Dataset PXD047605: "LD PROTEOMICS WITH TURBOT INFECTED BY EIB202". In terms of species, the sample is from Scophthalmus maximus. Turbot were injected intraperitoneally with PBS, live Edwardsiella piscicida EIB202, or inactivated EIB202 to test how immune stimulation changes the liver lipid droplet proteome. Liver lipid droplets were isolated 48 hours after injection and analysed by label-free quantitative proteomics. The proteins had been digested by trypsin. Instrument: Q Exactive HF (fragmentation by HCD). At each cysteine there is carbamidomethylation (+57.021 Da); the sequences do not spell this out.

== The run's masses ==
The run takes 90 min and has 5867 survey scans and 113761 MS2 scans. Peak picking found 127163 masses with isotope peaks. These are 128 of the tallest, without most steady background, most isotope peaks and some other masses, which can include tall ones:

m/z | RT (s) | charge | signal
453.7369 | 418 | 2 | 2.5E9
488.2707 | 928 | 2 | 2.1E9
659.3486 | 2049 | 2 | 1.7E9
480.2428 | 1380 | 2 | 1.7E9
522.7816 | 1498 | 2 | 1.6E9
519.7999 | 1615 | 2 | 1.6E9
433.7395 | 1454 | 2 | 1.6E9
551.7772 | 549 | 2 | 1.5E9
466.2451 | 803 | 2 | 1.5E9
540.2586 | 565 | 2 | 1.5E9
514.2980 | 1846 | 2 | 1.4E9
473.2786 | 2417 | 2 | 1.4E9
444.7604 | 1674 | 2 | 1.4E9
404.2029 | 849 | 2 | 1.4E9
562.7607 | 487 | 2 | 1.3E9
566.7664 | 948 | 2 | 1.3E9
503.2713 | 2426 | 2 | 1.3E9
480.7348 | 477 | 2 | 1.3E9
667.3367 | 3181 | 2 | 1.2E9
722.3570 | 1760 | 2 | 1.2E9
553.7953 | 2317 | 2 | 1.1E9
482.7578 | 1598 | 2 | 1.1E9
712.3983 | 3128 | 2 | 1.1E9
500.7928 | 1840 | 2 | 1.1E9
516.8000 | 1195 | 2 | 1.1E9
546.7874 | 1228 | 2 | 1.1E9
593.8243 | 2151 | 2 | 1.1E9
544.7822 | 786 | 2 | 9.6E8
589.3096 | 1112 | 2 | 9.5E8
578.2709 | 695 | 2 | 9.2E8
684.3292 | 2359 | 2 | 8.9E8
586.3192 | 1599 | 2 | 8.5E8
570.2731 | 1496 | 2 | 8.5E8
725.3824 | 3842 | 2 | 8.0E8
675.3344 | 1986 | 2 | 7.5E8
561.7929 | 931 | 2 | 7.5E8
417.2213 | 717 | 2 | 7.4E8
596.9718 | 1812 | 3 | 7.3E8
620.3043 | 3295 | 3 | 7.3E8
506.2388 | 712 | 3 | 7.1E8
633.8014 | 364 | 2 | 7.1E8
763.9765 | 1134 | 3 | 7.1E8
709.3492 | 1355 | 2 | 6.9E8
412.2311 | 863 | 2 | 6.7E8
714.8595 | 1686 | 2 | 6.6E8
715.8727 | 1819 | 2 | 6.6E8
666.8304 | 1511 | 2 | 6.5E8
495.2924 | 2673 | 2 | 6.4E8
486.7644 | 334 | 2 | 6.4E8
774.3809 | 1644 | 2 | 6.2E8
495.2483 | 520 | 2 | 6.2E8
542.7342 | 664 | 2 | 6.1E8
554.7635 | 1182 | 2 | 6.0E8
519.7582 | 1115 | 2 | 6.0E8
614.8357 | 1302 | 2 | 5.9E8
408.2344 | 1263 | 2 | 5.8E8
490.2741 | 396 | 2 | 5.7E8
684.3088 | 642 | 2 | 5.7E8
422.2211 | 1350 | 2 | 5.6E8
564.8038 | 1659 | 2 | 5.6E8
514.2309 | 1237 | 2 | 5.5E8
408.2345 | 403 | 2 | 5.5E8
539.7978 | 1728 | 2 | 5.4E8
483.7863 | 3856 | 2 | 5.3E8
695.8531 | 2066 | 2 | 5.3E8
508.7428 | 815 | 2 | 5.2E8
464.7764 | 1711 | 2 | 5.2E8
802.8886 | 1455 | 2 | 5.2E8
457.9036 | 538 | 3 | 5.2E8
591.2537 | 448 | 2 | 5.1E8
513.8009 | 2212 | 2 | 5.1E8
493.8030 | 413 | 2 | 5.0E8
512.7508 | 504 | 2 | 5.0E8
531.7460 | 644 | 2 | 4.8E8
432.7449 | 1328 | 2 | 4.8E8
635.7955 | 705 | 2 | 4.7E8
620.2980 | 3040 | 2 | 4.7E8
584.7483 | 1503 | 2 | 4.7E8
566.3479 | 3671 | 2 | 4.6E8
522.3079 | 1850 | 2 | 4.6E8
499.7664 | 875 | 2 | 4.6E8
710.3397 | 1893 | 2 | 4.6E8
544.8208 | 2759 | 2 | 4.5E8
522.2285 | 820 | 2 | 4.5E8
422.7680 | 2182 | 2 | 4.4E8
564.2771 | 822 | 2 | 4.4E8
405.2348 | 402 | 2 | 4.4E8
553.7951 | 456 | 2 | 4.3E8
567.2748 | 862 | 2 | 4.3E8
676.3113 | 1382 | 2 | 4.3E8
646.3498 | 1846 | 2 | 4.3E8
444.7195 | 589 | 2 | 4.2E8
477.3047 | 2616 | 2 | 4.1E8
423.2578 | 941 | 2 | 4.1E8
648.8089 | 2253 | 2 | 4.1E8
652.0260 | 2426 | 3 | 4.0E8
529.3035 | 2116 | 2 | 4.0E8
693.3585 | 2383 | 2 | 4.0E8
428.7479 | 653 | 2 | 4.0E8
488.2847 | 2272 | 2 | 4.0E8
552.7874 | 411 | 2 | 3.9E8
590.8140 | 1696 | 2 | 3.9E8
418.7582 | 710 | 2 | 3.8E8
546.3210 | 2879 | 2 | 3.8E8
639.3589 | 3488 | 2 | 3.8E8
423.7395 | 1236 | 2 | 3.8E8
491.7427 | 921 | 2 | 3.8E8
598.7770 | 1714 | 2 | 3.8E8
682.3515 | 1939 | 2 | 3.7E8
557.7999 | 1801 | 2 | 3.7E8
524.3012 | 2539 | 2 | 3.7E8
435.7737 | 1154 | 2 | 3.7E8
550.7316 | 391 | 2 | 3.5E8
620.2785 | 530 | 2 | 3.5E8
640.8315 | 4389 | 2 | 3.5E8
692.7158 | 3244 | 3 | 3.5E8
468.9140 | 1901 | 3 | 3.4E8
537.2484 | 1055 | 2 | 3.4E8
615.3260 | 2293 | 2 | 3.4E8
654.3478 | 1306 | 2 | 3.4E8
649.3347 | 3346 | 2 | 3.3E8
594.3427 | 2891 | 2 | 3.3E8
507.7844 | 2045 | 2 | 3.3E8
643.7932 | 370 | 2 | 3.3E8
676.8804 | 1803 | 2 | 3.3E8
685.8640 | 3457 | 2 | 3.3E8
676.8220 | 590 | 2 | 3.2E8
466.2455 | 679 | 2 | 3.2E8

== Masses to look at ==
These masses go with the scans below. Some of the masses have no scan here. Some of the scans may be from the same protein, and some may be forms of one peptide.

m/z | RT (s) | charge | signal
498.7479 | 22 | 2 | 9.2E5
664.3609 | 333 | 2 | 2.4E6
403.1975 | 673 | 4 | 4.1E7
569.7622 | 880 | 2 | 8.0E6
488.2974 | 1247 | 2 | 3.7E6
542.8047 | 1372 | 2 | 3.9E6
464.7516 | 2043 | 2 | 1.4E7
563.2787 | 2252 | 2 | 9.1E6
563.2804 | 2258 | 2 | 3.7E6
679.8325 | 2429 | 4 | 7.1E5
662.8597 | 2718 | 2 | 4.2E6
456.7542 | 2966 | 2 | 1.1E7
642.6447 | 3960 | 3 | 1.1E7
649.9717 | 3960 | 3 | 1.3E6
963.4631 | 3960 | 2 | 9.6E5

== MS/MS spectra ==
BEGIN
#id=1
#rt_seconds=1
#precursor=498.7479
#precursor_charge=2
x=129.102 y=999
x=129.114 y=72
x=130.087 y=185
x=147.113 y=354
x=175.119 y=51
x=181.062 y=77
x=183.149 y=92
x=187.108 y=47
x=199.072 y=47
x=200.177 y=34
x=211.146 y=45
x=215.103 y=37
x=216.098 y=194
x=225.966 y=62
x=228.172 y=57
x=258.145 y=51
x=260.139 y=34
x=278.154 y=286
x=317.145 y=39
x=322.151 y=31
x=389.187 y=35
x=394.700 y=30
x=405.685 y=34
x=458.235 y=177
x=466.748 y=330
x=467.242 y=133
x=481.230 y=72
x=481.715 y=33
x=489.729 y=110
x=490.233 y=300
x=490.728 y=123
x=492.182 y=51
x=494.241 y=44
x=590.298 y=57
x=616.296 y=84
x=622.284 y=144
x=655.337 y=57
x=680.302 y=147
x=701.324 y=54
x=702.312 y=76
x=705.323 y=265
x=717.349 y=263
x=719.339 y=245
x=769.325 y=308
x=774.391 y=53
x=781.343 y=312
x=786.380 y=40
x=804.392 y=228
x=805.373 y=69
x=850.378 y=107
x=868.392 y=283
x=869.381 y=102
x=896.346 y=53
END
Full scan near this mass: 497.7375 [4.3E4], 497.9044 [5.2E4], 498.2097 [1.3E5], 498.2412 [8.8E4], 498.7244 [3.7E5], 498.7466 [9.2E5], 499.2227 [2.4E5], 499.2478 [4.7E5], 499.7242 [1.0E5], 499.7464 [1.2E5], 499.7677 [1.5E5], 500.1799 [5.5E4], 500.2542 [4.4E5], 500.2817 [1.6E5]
ID: KVM(ox)SQEMK (prob. 99%)
Protein: Ezrin a (ezra, A0A8D3BPD3)
Fragment ions: y1-18 129.102, y1-17 130.087, y1 147.113, a2 200.177, b2-17 211.146, b2 228.172, y2 278.154, y3-18 389.187, precursor-64^2 466.748, precursor-17^2 490.233, b5 590.298, y5 622.284, b6-18 701.324, b6-17 702.312, y6-64 705.323, b6 719.339, y6 769.325, b7-64 786.380, y7-64 804.392, b7 850.378, y7 868.392

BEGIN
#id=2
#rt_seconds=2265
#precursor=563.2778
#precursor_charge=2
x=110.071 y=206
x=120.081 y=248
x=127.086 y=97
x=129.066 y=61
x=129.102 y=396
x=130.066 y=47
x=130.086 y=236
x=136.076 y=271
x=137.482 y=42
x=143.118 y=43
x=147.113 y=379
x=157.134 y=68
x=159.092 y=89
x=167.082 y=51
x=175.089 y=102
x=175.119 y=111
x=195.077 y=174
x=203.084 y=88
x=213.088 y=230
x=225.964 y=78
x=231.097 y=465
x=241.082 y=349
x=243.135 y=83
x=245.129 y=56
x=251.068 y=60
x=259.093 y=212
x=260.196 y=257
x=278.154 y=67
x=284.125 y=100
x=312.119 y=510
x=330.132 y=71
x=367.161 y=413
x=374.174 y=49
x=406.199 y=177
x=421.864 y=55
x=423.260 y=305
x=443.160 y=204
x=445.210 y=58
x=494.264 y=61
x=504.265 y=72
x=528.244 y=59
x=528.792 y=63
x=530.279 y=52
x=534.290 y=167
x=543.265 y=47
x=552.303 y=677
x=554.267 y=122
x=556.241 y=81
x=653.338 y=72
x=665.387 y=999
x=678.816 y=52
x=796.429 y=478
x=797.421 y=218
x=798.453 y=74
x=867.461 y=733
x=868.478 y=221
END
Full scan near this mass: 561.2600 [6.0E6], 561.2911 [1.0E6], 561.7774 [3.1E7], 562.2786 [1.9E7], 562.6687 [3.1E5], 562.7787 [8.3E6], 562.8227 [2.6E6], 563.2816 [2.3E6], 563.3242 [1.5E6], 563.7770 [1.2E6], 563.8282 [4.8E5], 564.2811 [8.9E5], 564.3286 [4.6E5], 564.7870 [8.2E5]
ID: EEAMIEYLK (prob. 99%)
Protein: Ezrin a (ezra, A0A8D3BPD3)
Fragment ions: y1-18 129.102, y1-17 130.086, immonium Y 136.076, y1 147.113, internal AM-28 175.089, internal AM 203.084, a2 231.097, b2-18 241.082, internal IE 243.135, b2 259.093, y2 260.196, b3-18 312.119, b3 330.132, internal MIE 374.174, internal IEY 406.199, y3 423.260, b4-18 443.160, internal EAMI 445.210, y4-18 534.290, y4 552.303, b5-18 556.241, y5 665.387, y6 796.429, y7 867.461

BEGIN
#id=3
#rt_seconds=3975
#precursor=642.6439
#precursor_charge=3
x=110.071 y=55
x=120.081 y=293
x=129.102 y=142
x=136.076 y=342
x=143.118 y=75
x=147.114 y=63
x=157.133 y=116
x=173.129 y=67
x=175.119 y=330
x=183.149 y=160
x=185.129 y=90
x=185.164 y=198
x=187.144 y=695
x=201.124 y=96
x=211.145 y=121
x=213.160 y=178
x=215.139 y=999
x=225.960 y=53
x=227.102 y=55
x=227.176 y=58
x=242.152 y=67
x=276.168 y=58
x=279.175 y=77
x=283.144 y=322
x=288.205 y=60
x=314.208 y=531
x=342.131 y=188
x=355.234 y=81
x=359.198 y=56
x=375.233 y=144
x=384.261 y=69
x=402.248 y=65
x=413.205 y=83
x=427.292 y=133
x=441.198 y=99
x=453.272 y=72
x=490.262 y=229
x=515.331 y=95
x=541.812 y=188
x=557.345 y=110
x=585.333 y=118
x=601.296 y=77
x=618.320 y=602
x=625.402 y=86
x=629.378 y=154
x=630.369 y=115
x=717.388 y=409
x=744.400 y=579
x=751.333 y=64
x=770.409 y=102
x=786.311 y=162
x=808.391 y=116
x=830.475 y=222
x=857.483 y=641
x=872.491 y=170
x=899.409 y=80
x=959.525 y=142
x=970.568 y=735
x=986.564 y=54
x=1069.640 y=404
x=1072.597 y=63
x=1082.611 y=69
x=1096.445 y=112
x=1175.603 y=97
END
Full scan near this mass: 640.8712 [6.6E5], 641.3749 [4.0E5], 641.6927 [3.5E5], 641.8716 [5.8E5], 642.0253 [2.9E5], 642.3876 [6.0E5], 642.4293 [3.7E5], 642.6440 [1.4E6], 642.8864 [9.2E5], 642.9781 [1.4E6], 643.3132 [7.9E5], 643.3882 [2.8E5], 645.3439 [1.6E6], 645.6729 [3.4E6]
ID: FYPEDVSEELVQDVTR (prob. 99%)
Protein: Ezrin a (ezra, A0A8D3BPD3)
Fragment ions: immonium F 120.081, immonium Y 136.076, y1 175.119, y2 276.168, a2 283.144, internal PED 342.131, y6^2 359.198, y3 375.233, internal PEDV 441.198, y4 490.262, y5-17 601.296, y5 618.320, y6 717.388, b6 751.333, y14^2 808.391, y7 830.475, y8 959.525, b9 1096.445, y10 1175.603
Another precursor seems to contribute: TLVLLDNLNIR (2+, m/z 642.39): b2 215.139, y2 288.205, b3 314.208, y3 402.248, b4 427.292, y4 515.331, y6 744.400, y7 857.483, y8 970.568, y9 1069.640

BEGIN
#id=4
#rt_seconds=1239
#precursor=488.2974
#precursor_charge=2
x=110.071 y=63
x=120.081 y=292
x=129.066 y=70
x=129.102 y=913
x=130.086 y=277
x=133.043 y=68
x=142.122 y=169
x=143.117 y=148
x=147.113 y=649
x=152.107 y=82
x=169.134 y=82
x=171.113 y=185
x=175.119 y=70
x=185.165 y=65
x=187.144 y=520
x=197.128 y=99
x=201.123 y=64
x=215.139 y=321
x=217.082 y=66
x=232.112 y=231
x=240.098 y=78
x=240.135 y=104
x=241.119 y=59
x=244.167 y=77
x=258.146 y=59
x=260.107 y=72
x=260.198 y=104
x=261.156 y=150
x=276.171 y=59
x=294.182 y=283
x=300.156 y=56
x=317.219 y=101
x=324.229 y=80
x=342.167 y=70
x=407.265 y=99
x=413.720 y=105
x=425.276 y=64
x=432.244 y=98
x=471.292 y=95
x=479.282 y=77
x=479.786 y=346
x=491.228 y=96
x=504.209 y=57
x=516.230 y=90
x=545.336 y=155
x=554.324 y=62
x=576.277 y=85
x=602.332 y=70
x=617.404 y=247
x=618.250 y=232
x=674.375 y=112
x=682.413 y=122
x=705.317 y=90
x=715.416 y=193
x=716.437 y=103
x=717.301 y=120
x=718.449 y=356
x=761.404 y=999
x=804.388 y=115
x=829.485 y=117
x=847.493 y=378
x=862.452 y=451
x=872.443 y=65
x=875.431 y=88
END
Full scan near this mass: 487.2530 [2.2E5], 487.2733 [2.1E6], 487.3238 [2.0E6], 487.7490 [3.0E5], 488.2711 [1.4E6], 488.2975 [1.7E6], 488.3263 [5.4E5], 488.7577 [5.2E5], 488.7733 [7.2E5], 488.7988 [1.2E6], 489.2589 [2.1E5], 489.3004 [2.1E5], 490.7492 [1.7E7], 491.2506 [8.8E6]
ID: KETPLLFK (prob. 99%)
Protein: Ezrin a (ezra, A0A8D3BPD3)
Fragment ions: immonium F 120.081, y1-18 129.102, y1-17 130.086, y1 147.113, b2-18 240.135, b2-17 241.119, b2 258.146, y2-18 276.171, y2 294.182, internal PLL 324.229, b3-17 342.167, y3 407.265, internal TPLL 425.276, precursor-17^2 479.786, y5 617.404, b6 682.413, y6 718.449, b7 829.485, y7 847.493

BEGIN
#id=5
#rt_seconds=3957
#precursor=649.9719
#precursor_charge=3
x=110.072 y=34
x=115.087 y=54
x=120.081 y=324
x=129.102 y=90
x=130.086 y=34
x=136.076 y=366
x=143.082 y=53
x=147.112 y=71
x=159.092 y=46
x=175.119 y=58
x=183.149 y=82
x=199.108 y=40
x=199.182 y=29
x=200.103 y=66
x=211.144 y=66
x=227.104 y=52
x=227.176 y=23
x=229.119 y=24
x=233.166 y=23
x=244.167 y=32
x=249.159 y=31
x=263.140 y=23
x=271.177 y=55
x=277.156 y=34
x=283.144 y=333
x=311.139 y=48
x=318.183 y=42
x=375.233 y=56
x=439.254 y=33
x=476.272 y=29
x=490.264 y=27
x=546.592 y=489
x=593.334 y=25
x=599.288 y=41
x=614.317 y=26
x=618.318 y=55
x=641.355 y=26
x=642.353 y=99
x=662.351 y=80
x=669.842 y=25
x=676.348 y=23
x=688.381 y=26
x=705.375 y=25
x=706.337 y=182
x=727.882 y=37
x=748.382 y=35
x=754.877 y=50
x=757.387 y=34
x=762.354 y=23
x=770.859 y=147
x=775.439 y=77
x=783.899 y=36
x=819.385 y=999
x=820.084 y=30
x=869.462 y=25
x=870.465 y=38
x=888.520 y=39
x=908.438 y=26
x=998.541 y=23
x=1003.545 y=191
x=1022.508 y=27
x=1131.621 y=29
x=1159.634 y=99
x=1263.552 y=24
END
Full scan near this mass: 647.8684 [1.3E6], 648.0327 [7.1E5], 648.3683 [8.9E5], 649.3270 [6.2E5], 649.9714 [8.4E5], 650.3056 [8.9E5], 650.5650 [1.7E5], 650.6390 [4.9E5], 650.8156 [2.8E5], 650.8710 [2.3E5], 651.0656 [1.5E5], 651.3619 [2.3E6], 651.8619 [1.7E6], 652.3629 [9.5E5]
Relative to scan 3, this peptide measures about 21.98 Da heavier. The peaks in common include that scan's y1, y3, y4 and y5. Shifted by that mass, divided by the ion's charge: that scan's y14^2 to 819.385.
ID: FYPEDVSEELVQDVTR plus a sodium ion in place of a proton (+21.982 Da), site not determined (prob. 90%)
Protein: Ezrin a (ezra, A0A8D3BPD3)
Fragment ions: immonium F 120.081, immonium Y 136.076, y1 175.119, internal PE-28 199.108, internal PE 227.104, a2 283.144, b2 311.139, y3 375.233, y4 490.264, y14^3 546.592, y10^2 599.288, y5 618.318, y12^2 706.337, y13^2 770.859, y14^2 819.385

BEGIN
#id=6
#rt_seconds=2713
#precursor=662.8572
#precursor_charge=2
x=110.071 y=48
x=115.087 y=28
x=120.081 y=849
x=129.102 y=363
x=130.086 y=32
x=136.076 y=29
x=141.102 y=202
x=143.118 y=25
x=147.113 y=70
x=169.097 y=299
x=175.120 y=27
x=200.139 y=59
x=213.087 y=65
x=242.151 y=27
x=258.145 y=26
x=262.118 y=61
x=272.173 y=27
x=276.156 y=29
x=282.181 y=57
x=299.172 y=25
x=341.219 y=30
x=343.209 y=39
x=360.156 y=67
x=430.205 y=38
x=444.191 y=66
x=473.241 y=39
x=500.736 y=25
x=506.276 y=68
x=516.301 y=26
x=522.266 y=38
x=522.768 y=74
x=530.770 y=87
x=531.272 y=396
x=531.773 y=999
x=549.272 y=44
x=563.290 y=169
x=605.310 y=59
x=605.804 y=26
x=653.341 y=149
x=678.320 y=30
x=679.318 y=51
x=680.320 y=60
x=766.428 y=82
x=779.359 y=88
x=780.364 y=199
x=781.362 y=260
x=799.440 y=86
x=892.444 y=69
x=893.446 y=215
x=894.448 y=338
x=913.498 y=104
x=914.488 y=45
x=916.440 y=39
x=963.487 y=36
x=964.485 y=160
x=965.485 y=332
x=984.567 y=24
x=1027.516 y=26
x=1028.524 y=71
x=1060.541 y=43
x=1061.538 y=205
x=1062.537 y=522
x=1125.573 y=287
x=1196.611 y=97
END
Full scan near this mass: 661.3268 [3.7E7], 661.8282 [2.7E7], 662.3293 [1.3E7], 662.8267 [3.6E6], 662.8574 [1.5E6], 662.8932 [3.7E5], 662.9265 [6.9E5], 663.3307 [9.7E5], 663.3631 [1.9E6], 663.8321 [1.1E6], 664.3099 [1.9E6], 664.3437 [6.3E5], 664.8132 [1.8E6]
ID: KAPDFLFYAPR (prob. 99%)
Protein: Ezrin a (ezra, A0A8D3BPD3)
Fragment ions: immonium F 120.081, immonium Y 136.076, y1 175.120, b2 200.139, y2 272.173, y3 343.209, internal PDF 360.156, internal PDFL 473.241, y4 506.276, y9^2 563.290, y5 653.341, y6 766.428, y7 913.498, b8-18 964.485, b8-17 965.485, y8 1028.524, y9 1125.573, y10 1196.611
Another precursor seems to contribute: GGFPALTECLEK (2+, m/z 661.33): y1 147.113, b3 262.118, y2 276.156, y4 549.272, y6 779.359, y7 892.444, y8 963.487, y9 1060.541

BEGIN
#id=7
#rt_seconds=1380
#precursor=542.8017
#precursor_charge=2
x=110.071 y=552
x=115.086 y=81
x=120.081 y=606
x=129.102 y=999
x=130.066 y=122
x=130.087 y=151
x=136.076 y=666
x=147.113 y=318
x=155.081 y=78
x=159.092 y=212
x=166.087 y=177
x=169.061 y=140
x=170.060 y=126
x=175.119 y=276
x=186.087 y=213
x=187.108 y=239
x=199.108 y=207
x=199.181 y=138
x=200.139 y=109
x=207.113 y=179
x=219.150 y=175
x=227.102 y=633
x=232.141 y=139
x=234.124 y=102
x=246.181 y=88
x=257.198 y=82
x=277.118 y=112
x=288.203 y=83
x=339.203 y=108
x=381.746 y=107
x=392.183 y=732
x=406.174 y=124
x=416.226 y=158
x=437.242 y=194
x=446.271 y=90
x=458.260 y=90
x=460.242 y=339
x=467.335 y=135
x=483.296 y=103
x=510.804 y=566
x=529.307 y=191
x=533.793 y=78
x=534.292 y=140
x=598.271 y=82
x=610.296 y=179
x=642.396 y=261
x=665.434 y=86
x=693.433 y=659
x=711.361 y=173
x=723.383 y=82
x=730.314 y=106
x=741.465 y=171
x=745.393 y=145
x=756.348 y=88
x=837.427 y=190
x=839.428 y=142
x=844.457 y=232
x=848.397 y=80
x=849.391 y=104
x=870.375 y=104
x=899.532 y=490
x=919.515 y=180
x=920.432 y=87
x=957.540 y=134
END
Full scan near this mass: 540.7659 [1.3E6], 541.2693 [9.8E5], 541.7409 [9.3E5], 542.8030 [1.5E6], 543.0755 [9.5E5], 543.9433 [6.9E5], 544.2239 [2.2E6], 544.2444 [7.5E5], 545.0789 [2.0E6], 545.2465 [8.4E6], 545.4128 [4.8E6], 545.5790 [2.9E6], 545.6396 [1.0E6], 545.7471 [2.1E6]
ID: RLFFM(ox)QVK (prob. 55%); alternatively anything else (prob. 45%)
Protein: Ezrin a (ezra, A0A8D3BPD3), if the peptide is right
Fragment ions: immonium F 120.081, y1-18 129.102, y1-17 130.087, y1 147.113, y2 246.181, precursor-64^2 510.804, precursor-18^2 533.793, precursor-17^2 534.292, b5 711.361, b6 839.428

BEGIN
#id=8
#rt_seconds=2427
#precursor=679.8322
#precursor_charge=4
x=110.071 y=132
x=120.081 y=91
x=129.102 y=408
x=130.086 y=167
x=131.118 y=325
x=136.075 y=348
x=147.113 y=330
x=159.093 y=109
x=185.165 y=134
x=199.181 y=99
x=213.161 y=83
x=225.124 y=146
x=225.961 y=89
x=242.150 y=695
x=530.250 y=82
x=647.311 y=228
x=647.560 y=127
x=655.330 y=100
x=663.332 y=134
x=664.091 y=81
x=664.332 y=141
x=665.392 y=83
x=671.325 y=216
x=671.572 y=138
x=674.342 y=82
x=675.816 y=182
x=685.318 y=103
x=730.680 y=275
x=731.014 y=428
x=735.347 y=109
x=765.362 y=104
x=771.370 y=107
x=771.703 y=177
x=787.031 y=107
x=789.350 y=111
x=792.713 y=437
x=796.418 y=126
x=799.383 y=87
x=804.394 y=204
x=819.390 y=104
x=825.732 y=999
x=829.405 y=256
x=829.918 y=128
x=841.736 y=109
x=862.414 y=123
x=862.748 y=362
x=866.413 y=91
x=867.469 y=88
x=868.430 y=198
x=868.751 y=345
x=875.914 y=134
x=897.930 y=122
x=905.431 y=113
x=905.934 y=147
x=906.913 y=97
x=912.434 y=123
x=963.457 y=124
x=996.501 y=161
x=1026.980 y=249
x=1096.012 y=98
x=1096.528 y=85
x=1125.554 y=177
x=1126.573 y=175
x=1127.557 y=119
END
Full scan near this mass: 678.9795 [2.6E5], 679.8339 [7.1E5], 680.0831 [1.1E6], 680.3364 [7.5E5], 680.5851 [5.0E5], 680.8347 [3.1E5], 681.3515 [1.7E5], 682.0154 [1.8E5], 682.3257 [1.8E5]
Relative to scan 2, this peptide measures about 1590.76 Da heavier. The peaks in common include that scan's y1, y5, y6 and y7.
ID: IQVWHEEHGSM(ox)LKEEAMIEYLK (prob. 99%)
Protein: Ezrin a (ezra, A0A8D3BPD3)
Fragment ions: immonium H 110.071, y1-18 129.102, y1-17 130.086, immonium Y 136.075, y1 147.113, immonium W 159.093, b2-17 225.124, b2 242.150, b8^2 530.250, y5 665.392, y18^3 730.680, y18^3 iso1 731.014, b19^3 765.362, y19^3 792.713, y6 796.418, y20^3 825.732, y14^2 829.405, y7 867.469, y21^3 868.430, y15^2 897.930, b7-17 905.431, y8 996.501, y17^2 1026.980, y9 1125.554

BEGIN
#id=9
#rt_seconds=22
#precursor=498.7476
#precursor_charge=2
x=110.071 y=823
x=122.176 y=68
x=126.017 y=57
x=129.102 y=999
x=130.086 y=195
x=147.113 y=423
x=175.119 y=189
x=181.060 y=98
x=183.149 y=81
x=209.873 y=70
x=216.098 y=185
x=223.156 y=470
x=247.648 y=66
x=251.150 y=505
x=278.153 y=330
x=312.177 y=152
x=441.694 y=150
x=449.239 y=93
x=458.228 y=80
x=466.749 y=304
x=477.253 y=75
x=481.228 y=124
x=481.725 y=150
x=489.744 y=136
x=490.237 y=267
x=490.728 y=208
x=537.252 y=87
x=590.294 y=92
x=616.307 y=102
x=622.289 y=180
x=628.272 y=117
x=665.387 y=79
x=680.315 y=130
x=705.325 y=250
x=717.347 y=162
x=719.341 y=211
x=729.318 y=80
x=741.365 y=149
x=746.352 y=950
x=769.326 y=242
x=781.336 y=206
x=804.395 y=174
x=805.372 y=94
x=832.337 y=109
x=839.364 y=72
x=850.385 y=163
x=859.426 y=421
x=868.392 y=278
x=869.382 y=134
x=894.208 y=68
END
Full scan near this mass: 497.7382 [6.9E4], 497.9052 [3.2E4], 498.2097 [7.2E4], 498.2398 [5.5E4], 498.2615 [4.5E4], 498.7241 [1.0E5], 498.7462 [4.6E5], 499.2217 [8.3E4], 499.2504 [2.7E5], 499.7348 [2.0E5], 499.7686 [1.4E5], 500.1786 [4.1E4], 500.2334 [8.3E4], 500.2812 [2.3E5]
The same precursor as scan 1 and at about the same time. Recurring here: that scan's b5, b6, b7, y1, y2, y5, y6 and y7.
ID: KVM(ox)SQEMK (prob. 99%)
Protein: Ezrin a (ezra, A0A8D3BPD3)
Fragment ions: y1-18 129.102, y1-17 130.086, y1 147.113, y2 278.153, precursor-64^2 466.749, precursor-18^2 489.744, precursor-17^2 490.237, b5 590.294, y5 622.289, y6-64 705.325, b6 719.341, y6 769.326, y7-64 804.395, b7 850.385, y7 868.392

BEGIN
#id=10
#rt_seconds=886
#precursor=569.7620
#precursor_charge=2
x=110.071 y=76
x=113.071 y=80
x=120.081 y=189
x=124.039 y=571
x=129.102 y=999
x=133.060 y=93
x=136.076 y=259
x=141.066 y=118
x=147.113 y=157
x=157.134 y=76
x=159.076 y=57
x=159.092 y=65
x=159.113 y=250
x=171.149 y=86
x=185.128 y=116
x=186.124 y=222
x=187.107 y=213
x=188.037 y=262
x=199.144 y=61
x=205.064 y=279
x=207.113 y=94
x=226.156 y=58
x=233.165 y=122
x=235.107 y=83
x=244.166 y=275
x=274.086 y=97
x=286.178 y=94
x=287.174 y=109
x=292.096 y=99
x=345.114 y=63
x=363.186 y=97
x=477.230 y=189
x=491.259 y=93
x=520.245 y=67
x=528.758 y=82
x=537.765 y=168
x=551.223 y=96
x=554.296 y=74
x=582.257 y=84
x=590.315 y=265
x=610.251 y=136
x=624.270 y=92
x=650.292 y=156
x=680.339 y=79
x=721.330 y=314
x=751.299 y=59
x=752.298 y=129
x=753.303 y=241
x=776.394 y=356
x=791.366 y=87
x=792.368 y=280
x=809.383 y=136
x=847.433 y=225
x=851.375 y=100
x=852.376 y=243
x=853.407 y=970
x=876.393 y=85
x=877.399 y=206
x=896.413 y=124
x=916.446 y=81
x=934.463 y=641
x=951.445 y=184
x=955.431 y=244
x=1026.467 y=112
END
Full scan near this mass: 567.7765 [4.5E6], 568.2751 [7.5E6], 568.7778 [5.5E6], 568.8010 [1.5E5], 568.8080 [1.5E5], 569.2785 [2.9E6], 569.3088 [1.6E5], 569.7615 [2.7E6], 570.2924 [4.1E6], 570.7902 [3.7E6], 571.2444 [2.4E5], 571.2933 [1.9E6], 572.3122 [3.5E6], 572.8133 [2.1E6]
ID: GM(ox)SAWLNSEK (prob. 99%)
Protein: Ezrin a (ezra, A0A8D3BPD3)
Fragment ions: y1-18 129.102, b2-64 141.066, y1 147.113, immonium W 159.092, b2 205.064, b3-18 274.086, b3 292.096, y3 363.186, y4 477.230, precursor-64^2 537.765, y5 590.315, y6 776.394, y7 847.433, y8-18 916.446, y8 934.463
Another precursor seems to contribute: IAYAAVDCTR (2+, m/z 570.28): b2 185.128, y4 551.223, y5 650.292, y6 721.330, y7 792.368, y8 955.431, y9 1026.467

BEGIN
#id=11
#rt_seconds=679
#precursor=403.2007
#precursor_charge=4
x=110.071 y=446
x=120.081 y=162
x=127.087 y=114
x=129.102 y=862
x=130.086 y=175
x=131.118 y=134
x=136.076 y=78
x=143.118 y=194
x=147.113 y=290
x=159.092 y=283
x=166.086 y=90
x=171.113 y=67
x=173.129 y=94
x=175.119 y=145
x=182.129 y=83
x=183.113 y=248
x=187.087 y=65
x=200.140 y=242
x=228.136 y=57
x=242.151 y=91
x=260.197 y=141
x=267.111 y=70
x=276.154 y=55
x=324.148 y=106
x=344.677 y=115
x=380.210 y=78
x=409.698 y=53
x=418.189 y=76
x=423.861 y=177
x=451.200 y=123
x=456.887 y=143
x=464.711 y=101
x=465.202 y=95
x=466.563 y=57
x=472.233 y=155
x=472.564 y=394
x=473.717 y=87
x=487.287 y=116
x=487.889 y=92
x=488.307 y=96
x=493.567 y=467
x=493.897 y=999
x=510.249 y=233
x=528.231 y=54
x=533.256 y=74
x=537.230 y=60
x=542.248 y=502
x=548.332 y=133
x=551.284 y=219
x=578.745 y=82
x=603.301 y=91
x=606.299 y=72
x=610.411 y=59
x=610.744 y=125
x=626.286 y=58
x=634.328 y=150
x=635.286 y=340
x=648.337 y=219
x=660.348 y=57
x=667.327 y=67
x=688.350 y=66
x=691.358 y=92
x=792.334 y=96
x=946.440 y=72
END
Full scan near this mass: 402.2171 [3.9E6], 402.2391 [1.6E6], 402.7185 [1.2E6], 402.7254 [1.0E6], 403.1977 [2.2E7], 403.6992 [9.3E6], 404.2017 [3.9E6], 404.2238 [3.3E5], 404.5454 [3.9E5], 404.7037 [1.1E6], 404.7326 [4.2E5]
Against scan 8, this peptide measures about 1106.53 Da lighter. Recurring here: that scan's b2 and y1. Shifted by that mass, divided by the ion's charge: scan 8's y15^2 to 344.677 (y6^2 here), y17^2 to 473.717 (y8^2 here), y19^3 to 423.861 (y10^3 here), y20^3 to 456.887 (y11^3 here).
ID: IQVWHEEHGSM(ox)LK (prob. 99%)
Protein: Ezrin a (ezra, A0A8D3BPD3)
Fragment ions: immonium H 110.071, y1-18 129.102, y1-17 130.086, y1 147.113, immonium W 159.092, b2 242.151, y2 260.197, y6^2 344.677, y10^3 423.861, y11^3 456.887, y8-18^2 464.711, y8-17^2 465.202, y8^2 473.717, y5-64 487.287, y9-64^2 510.249, y9^2 542.248, y5 551.284, y10-18^2 626.286, y10^2 635.286, y6 688.350, y8 946.440

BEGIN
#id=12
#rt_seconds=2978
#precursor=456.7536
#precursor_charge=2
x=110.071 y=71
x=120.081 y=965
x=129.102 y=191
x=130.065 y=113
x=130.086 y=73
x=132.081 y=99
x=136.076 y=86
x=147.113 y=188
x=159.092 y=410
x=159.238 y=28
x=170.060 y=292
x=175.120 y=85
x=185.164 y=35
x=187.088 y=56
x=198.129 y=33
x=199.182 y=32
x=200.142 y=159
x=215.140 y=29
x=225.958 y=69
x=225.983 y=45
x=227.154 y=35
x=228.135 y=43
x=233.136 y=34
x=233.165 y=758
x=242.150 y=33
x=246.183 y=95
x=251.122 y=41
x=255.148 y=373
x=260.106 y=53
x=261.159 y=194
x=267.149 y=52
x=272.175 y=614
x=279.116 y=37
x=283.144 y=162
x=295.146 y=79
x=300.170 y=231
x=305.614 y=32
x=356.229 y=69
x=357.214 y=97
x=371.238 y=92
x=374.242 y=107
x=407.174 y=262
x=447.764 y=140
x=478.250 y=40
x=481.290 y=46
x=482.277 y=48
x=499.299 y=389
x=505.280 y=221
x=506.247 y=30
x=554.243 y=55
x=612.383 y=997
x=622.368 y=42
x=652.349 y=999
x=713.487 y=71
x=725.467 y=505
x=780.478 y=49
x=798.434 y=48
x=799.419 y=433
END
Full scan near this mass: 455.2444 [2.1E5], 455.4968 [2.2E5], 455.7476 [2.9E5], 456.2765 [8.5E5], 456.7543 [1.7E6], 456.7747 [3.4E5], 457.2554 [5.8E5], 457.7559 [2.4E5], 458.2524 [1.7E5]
ID: LFFMQVK (prob. 99%)
Protein: Ezrin a (ezra, A0A8D3BPD3)
Fragment ions: immonium F 120.081, y1-18 129.102, y1-17 130.086, y1 147.113, a2 233.165, y2 246.183, b2 261.159, y3-18 356.229, y3-17 357.214, y3 374.242, internal FMQ 407.174, y4 505.280, internal FMQV 506.247, internal FFMQ 554.243, y5 652.349, y6 799.419
Another precursor seems to contribute: WLIQVPR (2+, m/z 456.28): y1 175.120, b2 300.170, y3 371.238, y4 499.299, y5 612.383, y6 725.467

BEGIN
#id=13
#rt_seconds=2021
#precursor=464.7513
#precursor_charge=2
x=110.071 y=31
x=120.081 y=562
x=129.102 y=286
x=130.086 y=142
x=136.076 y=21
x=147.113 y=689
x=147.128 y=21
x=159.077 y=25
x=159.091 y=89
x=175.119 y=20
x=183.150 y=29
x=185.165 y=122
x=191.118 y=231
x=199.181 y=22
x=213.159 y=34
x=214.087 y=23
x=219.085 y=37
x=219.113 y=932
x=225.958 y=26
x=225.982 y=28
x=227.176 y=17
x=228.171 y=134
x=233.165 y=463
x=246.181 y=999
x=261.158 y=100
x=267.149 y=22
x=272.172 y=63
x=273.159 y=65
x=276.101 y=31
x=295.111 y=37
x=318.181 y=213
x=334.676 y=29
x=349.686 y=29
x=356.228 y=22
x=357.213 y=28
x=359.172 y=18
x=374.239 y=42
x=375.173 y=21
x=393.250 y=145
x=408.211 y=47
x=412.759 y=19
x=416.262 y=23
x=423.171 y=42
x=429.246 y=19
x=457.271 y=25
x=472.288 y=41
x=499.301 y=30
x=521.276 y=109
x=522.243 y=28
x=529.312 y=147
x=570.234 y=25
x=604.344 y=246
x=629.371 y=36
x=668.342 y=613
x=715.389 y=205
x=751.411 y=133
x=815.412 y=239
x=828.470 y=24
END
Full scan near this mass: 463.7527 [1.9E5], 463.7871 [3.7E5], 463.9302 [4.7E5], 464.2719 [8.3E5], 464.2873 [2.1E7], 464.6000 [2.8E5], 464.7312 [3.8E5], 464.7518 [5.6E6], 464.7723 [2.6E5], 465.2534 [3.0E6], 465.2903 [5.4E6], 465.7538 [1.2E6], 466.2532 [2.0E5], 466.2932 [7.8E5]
Compared with scan 12, the neutral mass is about 16.00 Da heavier. Recurring here: that scan's b2, y1, y2 and y3. Moved by the same mass: scan 12's y4 to 521.276, y5 to 668.342, y6 to 815.412.
ID: LFFM(ox)QVK (prob. 99%)
Protein: Ezrin a (ezra, A0A8D3BPD3)
Fragment ions: immonium F 120.081, y1-18 129.102, y1-17 130.086, y1 147.113, y2-18 228.171, a2 233.165, y2 246.181, b2 261.158, internal M(ox)Q 276.101, internal FM(ox) 295.111, y5^2 334.676, y3-18 356.228, y3-17 357.213, y3 374.239, internal M(ox)QV 375.173, y6^2 408.211, internal FM(ox)Q 423.171, y4 521.276, internal FFM(ox)Q 570.234, y5-64 604.344, y5 668.342, y6-64 751.411, y6 815.412

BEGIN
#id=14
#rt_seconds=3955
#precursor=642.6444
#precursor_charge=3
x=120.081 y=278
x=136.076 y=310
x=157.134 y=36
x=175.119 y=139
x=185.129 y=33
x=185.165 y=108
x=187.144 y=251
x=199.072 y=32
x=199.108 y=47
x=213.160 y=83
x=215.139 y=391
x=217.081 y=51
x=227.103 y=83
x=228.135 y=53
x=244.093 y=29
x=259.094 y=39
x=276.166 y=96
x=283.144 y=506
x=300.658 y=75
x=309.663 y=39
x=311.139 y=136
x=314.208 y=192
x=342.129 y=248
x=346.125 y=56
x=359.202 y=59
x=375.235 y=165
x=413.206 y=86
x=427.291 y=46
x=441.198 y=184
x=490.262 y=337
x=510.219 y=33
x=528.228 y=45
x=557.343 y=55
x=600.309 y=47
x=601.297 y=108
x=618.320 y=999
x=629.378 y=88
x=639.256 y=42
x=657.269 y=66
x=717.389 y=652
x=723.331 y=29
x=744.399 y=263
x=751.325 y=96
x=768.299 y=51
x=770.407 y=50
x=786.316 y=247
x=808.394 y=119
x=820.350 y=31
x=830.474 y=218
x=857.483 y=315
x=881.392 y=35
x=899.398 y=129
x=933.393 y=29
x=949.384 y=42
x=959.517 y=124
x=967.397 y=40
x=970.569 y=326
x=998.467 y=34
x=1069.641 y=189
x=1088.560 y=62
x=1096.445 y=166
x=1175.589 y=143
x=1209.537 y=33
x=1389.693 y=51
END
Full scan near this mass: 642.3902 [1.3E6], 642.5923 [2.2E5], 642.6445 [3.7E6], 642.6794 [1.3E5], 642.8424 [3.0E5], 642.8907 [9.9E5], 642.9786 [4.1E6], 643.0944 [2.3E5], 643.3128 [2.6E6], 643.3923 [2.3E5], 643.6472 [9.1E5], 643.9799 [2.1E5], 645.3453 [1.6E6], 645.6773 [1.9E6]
The same precursor as scan 3 and at about the same time. The peaks in common include scan 3's y4, y5, y6, y6^2, y7, y8, y10 and y14^2.
ID: FYPEDVSEELVQDVTR (prob. 99%)
Protein: Ezrin a (ezra, A0A8D3BPD3)
Fragment ions: immonium F 120.081, immonium Y 136.076, y1 175.119, internal LV-28 185.165, internal SE-18 199.072, internal PE-28 199.108, internal LV 213.160, internal SE 217.081, internal PE 227.103, internal VQ 228.135, internal QD 244.093, internal EE 259.094, y2 276.166, a2 283.144, y5-18^2 300.658, y5^2 309.663, b2 311.139, internal PED 342.129, internal SEE 346.125, y6^2 359.202, y3 375.235, internal PEDV 441.198, y4 490.262, internal PEDVS 528.228, y5-18 600.309, y5-17 601.297, y5 618.320, internal PEDVSE 657.269, y6 717.389, a6 723.331, b6 751.325, y14^2 808.394, b7-18 820.350, y7 830.474, b8-18 949.384, y8 959.517, b8 967.397, y9 1088.560, b9 1096.445, y10 1175.589, b10 1209.537, y12 1389.693
Another precursor seems to contribute: TLVLLDNLNIR (2+, m/z 642.39): b2 215.139, b3 314.208, b4 427.291, y5 629.378, y6 744.399, y7 857.483, y8 970.569, y9 1069.641

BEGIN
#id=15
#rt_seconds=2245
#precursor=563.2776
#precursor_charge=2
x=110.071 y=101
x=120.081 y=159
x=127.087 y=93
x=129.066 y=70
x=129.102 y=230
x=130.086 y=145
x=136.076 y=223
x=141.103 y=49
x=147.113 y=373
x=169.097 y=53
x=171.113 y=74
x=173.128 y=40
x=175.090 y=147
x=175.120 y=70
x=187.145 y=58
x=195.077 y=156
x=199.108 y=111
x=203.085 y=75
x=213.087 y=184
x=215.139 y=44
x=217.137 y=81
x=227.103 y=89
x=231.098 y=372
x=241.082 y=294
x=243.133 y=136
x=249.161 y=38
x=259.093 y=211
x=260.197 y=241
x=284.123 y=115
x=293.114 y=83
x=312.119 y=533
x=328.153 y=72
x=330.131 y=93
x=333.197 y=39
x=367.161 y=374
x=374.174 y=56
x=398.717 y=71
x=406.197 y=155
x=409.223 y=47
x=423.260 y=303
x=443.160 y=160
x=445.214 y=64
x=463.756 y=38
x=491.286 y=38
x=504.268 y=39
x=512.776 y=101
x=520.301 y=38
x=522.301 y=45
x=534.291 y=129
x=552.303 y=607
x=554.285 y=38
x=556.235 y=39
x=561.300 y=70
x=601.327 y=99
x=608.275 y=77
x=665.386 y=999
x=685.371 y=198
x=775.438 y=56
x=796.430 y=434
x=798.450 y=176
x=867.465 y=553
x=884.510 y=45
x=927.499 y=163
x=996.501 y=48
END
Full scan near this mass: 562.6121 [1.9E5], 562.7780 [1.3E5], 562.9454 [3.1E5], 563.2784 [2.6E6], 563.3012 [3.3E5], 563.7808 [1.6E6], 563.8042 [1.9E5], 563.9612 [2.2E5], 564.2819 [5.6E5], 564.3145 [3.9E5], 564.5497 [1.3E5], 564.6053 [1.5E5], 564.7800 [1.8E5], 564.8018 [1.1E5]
Same precursor as scan 2 and at about the same time. Shared peaks include that scan's b3, y1, y2, y3, y4, y5, y6 and y7.
ID: EEAMIEYLK (prob. 99%)
Protein: Ezrin a (ezra, A0A8D3BPD3)
Fragment ions: y1-18 129.102, y1-17 130.086, immonium Y 136.076, y1 147.113, internal AM-28 175.090, internal AM 203.085, internal IE-28 215.139, a2 231.098, b2-18 241.082, internal IE 243.133, b2 259.093, y2 260.197, internal EY 293.114, b3-18 312.119, b3 330.131, y5^2 333.197, internal MIE 374.174, y6^2 398.717, internal IEY 406.197, y3 423.260, b4-18 443.160, internal EAMI 445.214, y4-18 534.291, y4 552.303, y5 665.386, y6 796.430, y7 867.465, y8 996.501
Another precursor seems to contribute: TPEIYLAYR (2+, m/z 563.30): y1 175.120, b2 199.108, b3 328.153, y3 409.223, y4 522.301, y5 685.371, y6 798.450, y7 927.499

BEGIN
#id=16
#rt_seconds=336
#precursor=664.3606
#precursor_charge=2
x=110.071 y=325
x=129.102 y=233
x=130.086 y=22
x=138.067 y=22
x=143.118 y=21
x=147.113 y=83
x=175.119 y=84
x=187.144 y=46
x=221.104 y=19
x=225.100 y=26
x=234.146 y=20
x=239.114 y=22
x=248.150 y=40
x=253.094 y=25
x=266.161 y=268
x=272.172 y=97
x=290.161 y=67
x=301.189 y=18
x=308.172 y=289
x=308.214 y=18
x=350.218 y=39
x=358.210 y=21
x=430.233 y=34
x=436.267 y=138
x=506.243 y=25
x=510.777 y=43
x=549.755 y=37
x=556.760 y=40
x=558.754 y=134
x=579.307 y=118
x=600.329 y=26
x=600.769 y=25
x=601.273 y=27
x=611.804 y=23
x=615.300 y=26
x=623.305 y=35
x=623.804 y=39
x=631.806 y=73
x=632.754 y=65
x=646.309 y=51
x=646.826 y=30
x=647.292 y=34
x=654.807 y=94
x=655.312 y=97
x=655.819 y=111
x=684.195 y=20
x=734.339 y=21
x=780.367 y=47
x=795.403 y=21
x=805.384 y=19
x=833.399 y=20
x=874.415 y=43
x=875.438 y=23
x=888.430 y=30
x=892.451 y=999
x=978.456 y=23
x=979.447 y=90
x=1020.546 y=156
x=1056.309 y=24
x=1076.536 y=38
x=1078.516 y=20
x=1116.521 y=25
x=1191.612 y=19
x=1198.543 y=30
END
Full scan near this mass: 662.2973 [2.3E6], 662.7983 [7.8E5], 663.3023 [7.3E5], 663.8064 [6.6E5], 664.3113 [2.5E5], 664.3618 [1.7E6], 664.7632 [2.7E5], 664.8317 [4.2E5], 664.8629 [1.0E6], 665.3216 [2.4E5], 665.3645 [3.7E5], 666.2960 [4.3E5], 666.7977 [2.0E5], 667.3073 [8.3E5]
ID: AVHKPGYLSAER (prob. 90%)
Protein: Ezrin a (ezra, A0A8D3BPD3)
Fragment ions: immonium H 110.071, a2 143.118, y1 175.119, internal HK 266.161, b3-18 290.161, b3 308.172, b4 436.267, y9^2 510.777, y10^2 579.307, y7 795.403, y8 892.451, y9 1020.546

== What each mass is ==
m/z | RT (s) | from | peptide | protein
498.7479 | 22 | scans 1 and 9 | KVM(ox)SQEMK | ezra
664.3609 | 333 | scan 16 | AVHKPGYLSAER | ezra
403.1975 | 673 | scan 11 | IQVWHEEHGSM(ox)LK | ezra
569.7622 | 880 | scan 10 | GM(ox)SAWLNSEK | ezra
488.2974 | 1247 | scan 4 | KETPLLFK | ezra
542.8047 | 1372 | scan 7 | RLFFM(ox)QVK (uncertain) | ezra, if the peptide is right
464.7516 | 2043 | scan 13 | LFFM(ox)QVK | ezra
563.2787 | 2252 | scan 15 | EEAMIEYLK | ezra
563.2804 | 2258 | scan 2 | EEAMIEYLK | ezra
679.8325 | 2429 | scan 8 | IQVWHEEHGSM(ox)LKEEAMIEYLK | ezra
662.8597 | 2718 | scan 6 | KAPDFLFYAPR | ezra
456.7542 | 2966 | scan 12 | LFFMQVK | ezra
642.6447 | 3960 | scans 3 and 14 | FYPEDVSEELVQDVTR | ezra
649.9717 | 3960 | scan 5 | FYPEDVSEELVQDVTR, carrying a sodium ion in place of a proton (+21.982 Da) at an undetermined site | ezra
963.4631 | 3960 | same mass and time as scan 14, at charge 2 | FYPEDVSEELVQDVTR | ezra

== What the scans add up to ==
- Scans 1, 2, 3, 4, 5, 6, 8, 9, 10, 11, 12, 13, 14, 15 and 16: 10 peptides of Ezrin a (ezra, A0A8D3BPD3). These scans cover residues 141-166, 171-186, 188-194, 227-238, 259-280 and 350-360 of its 692 residues. Scan 7 may belong here too.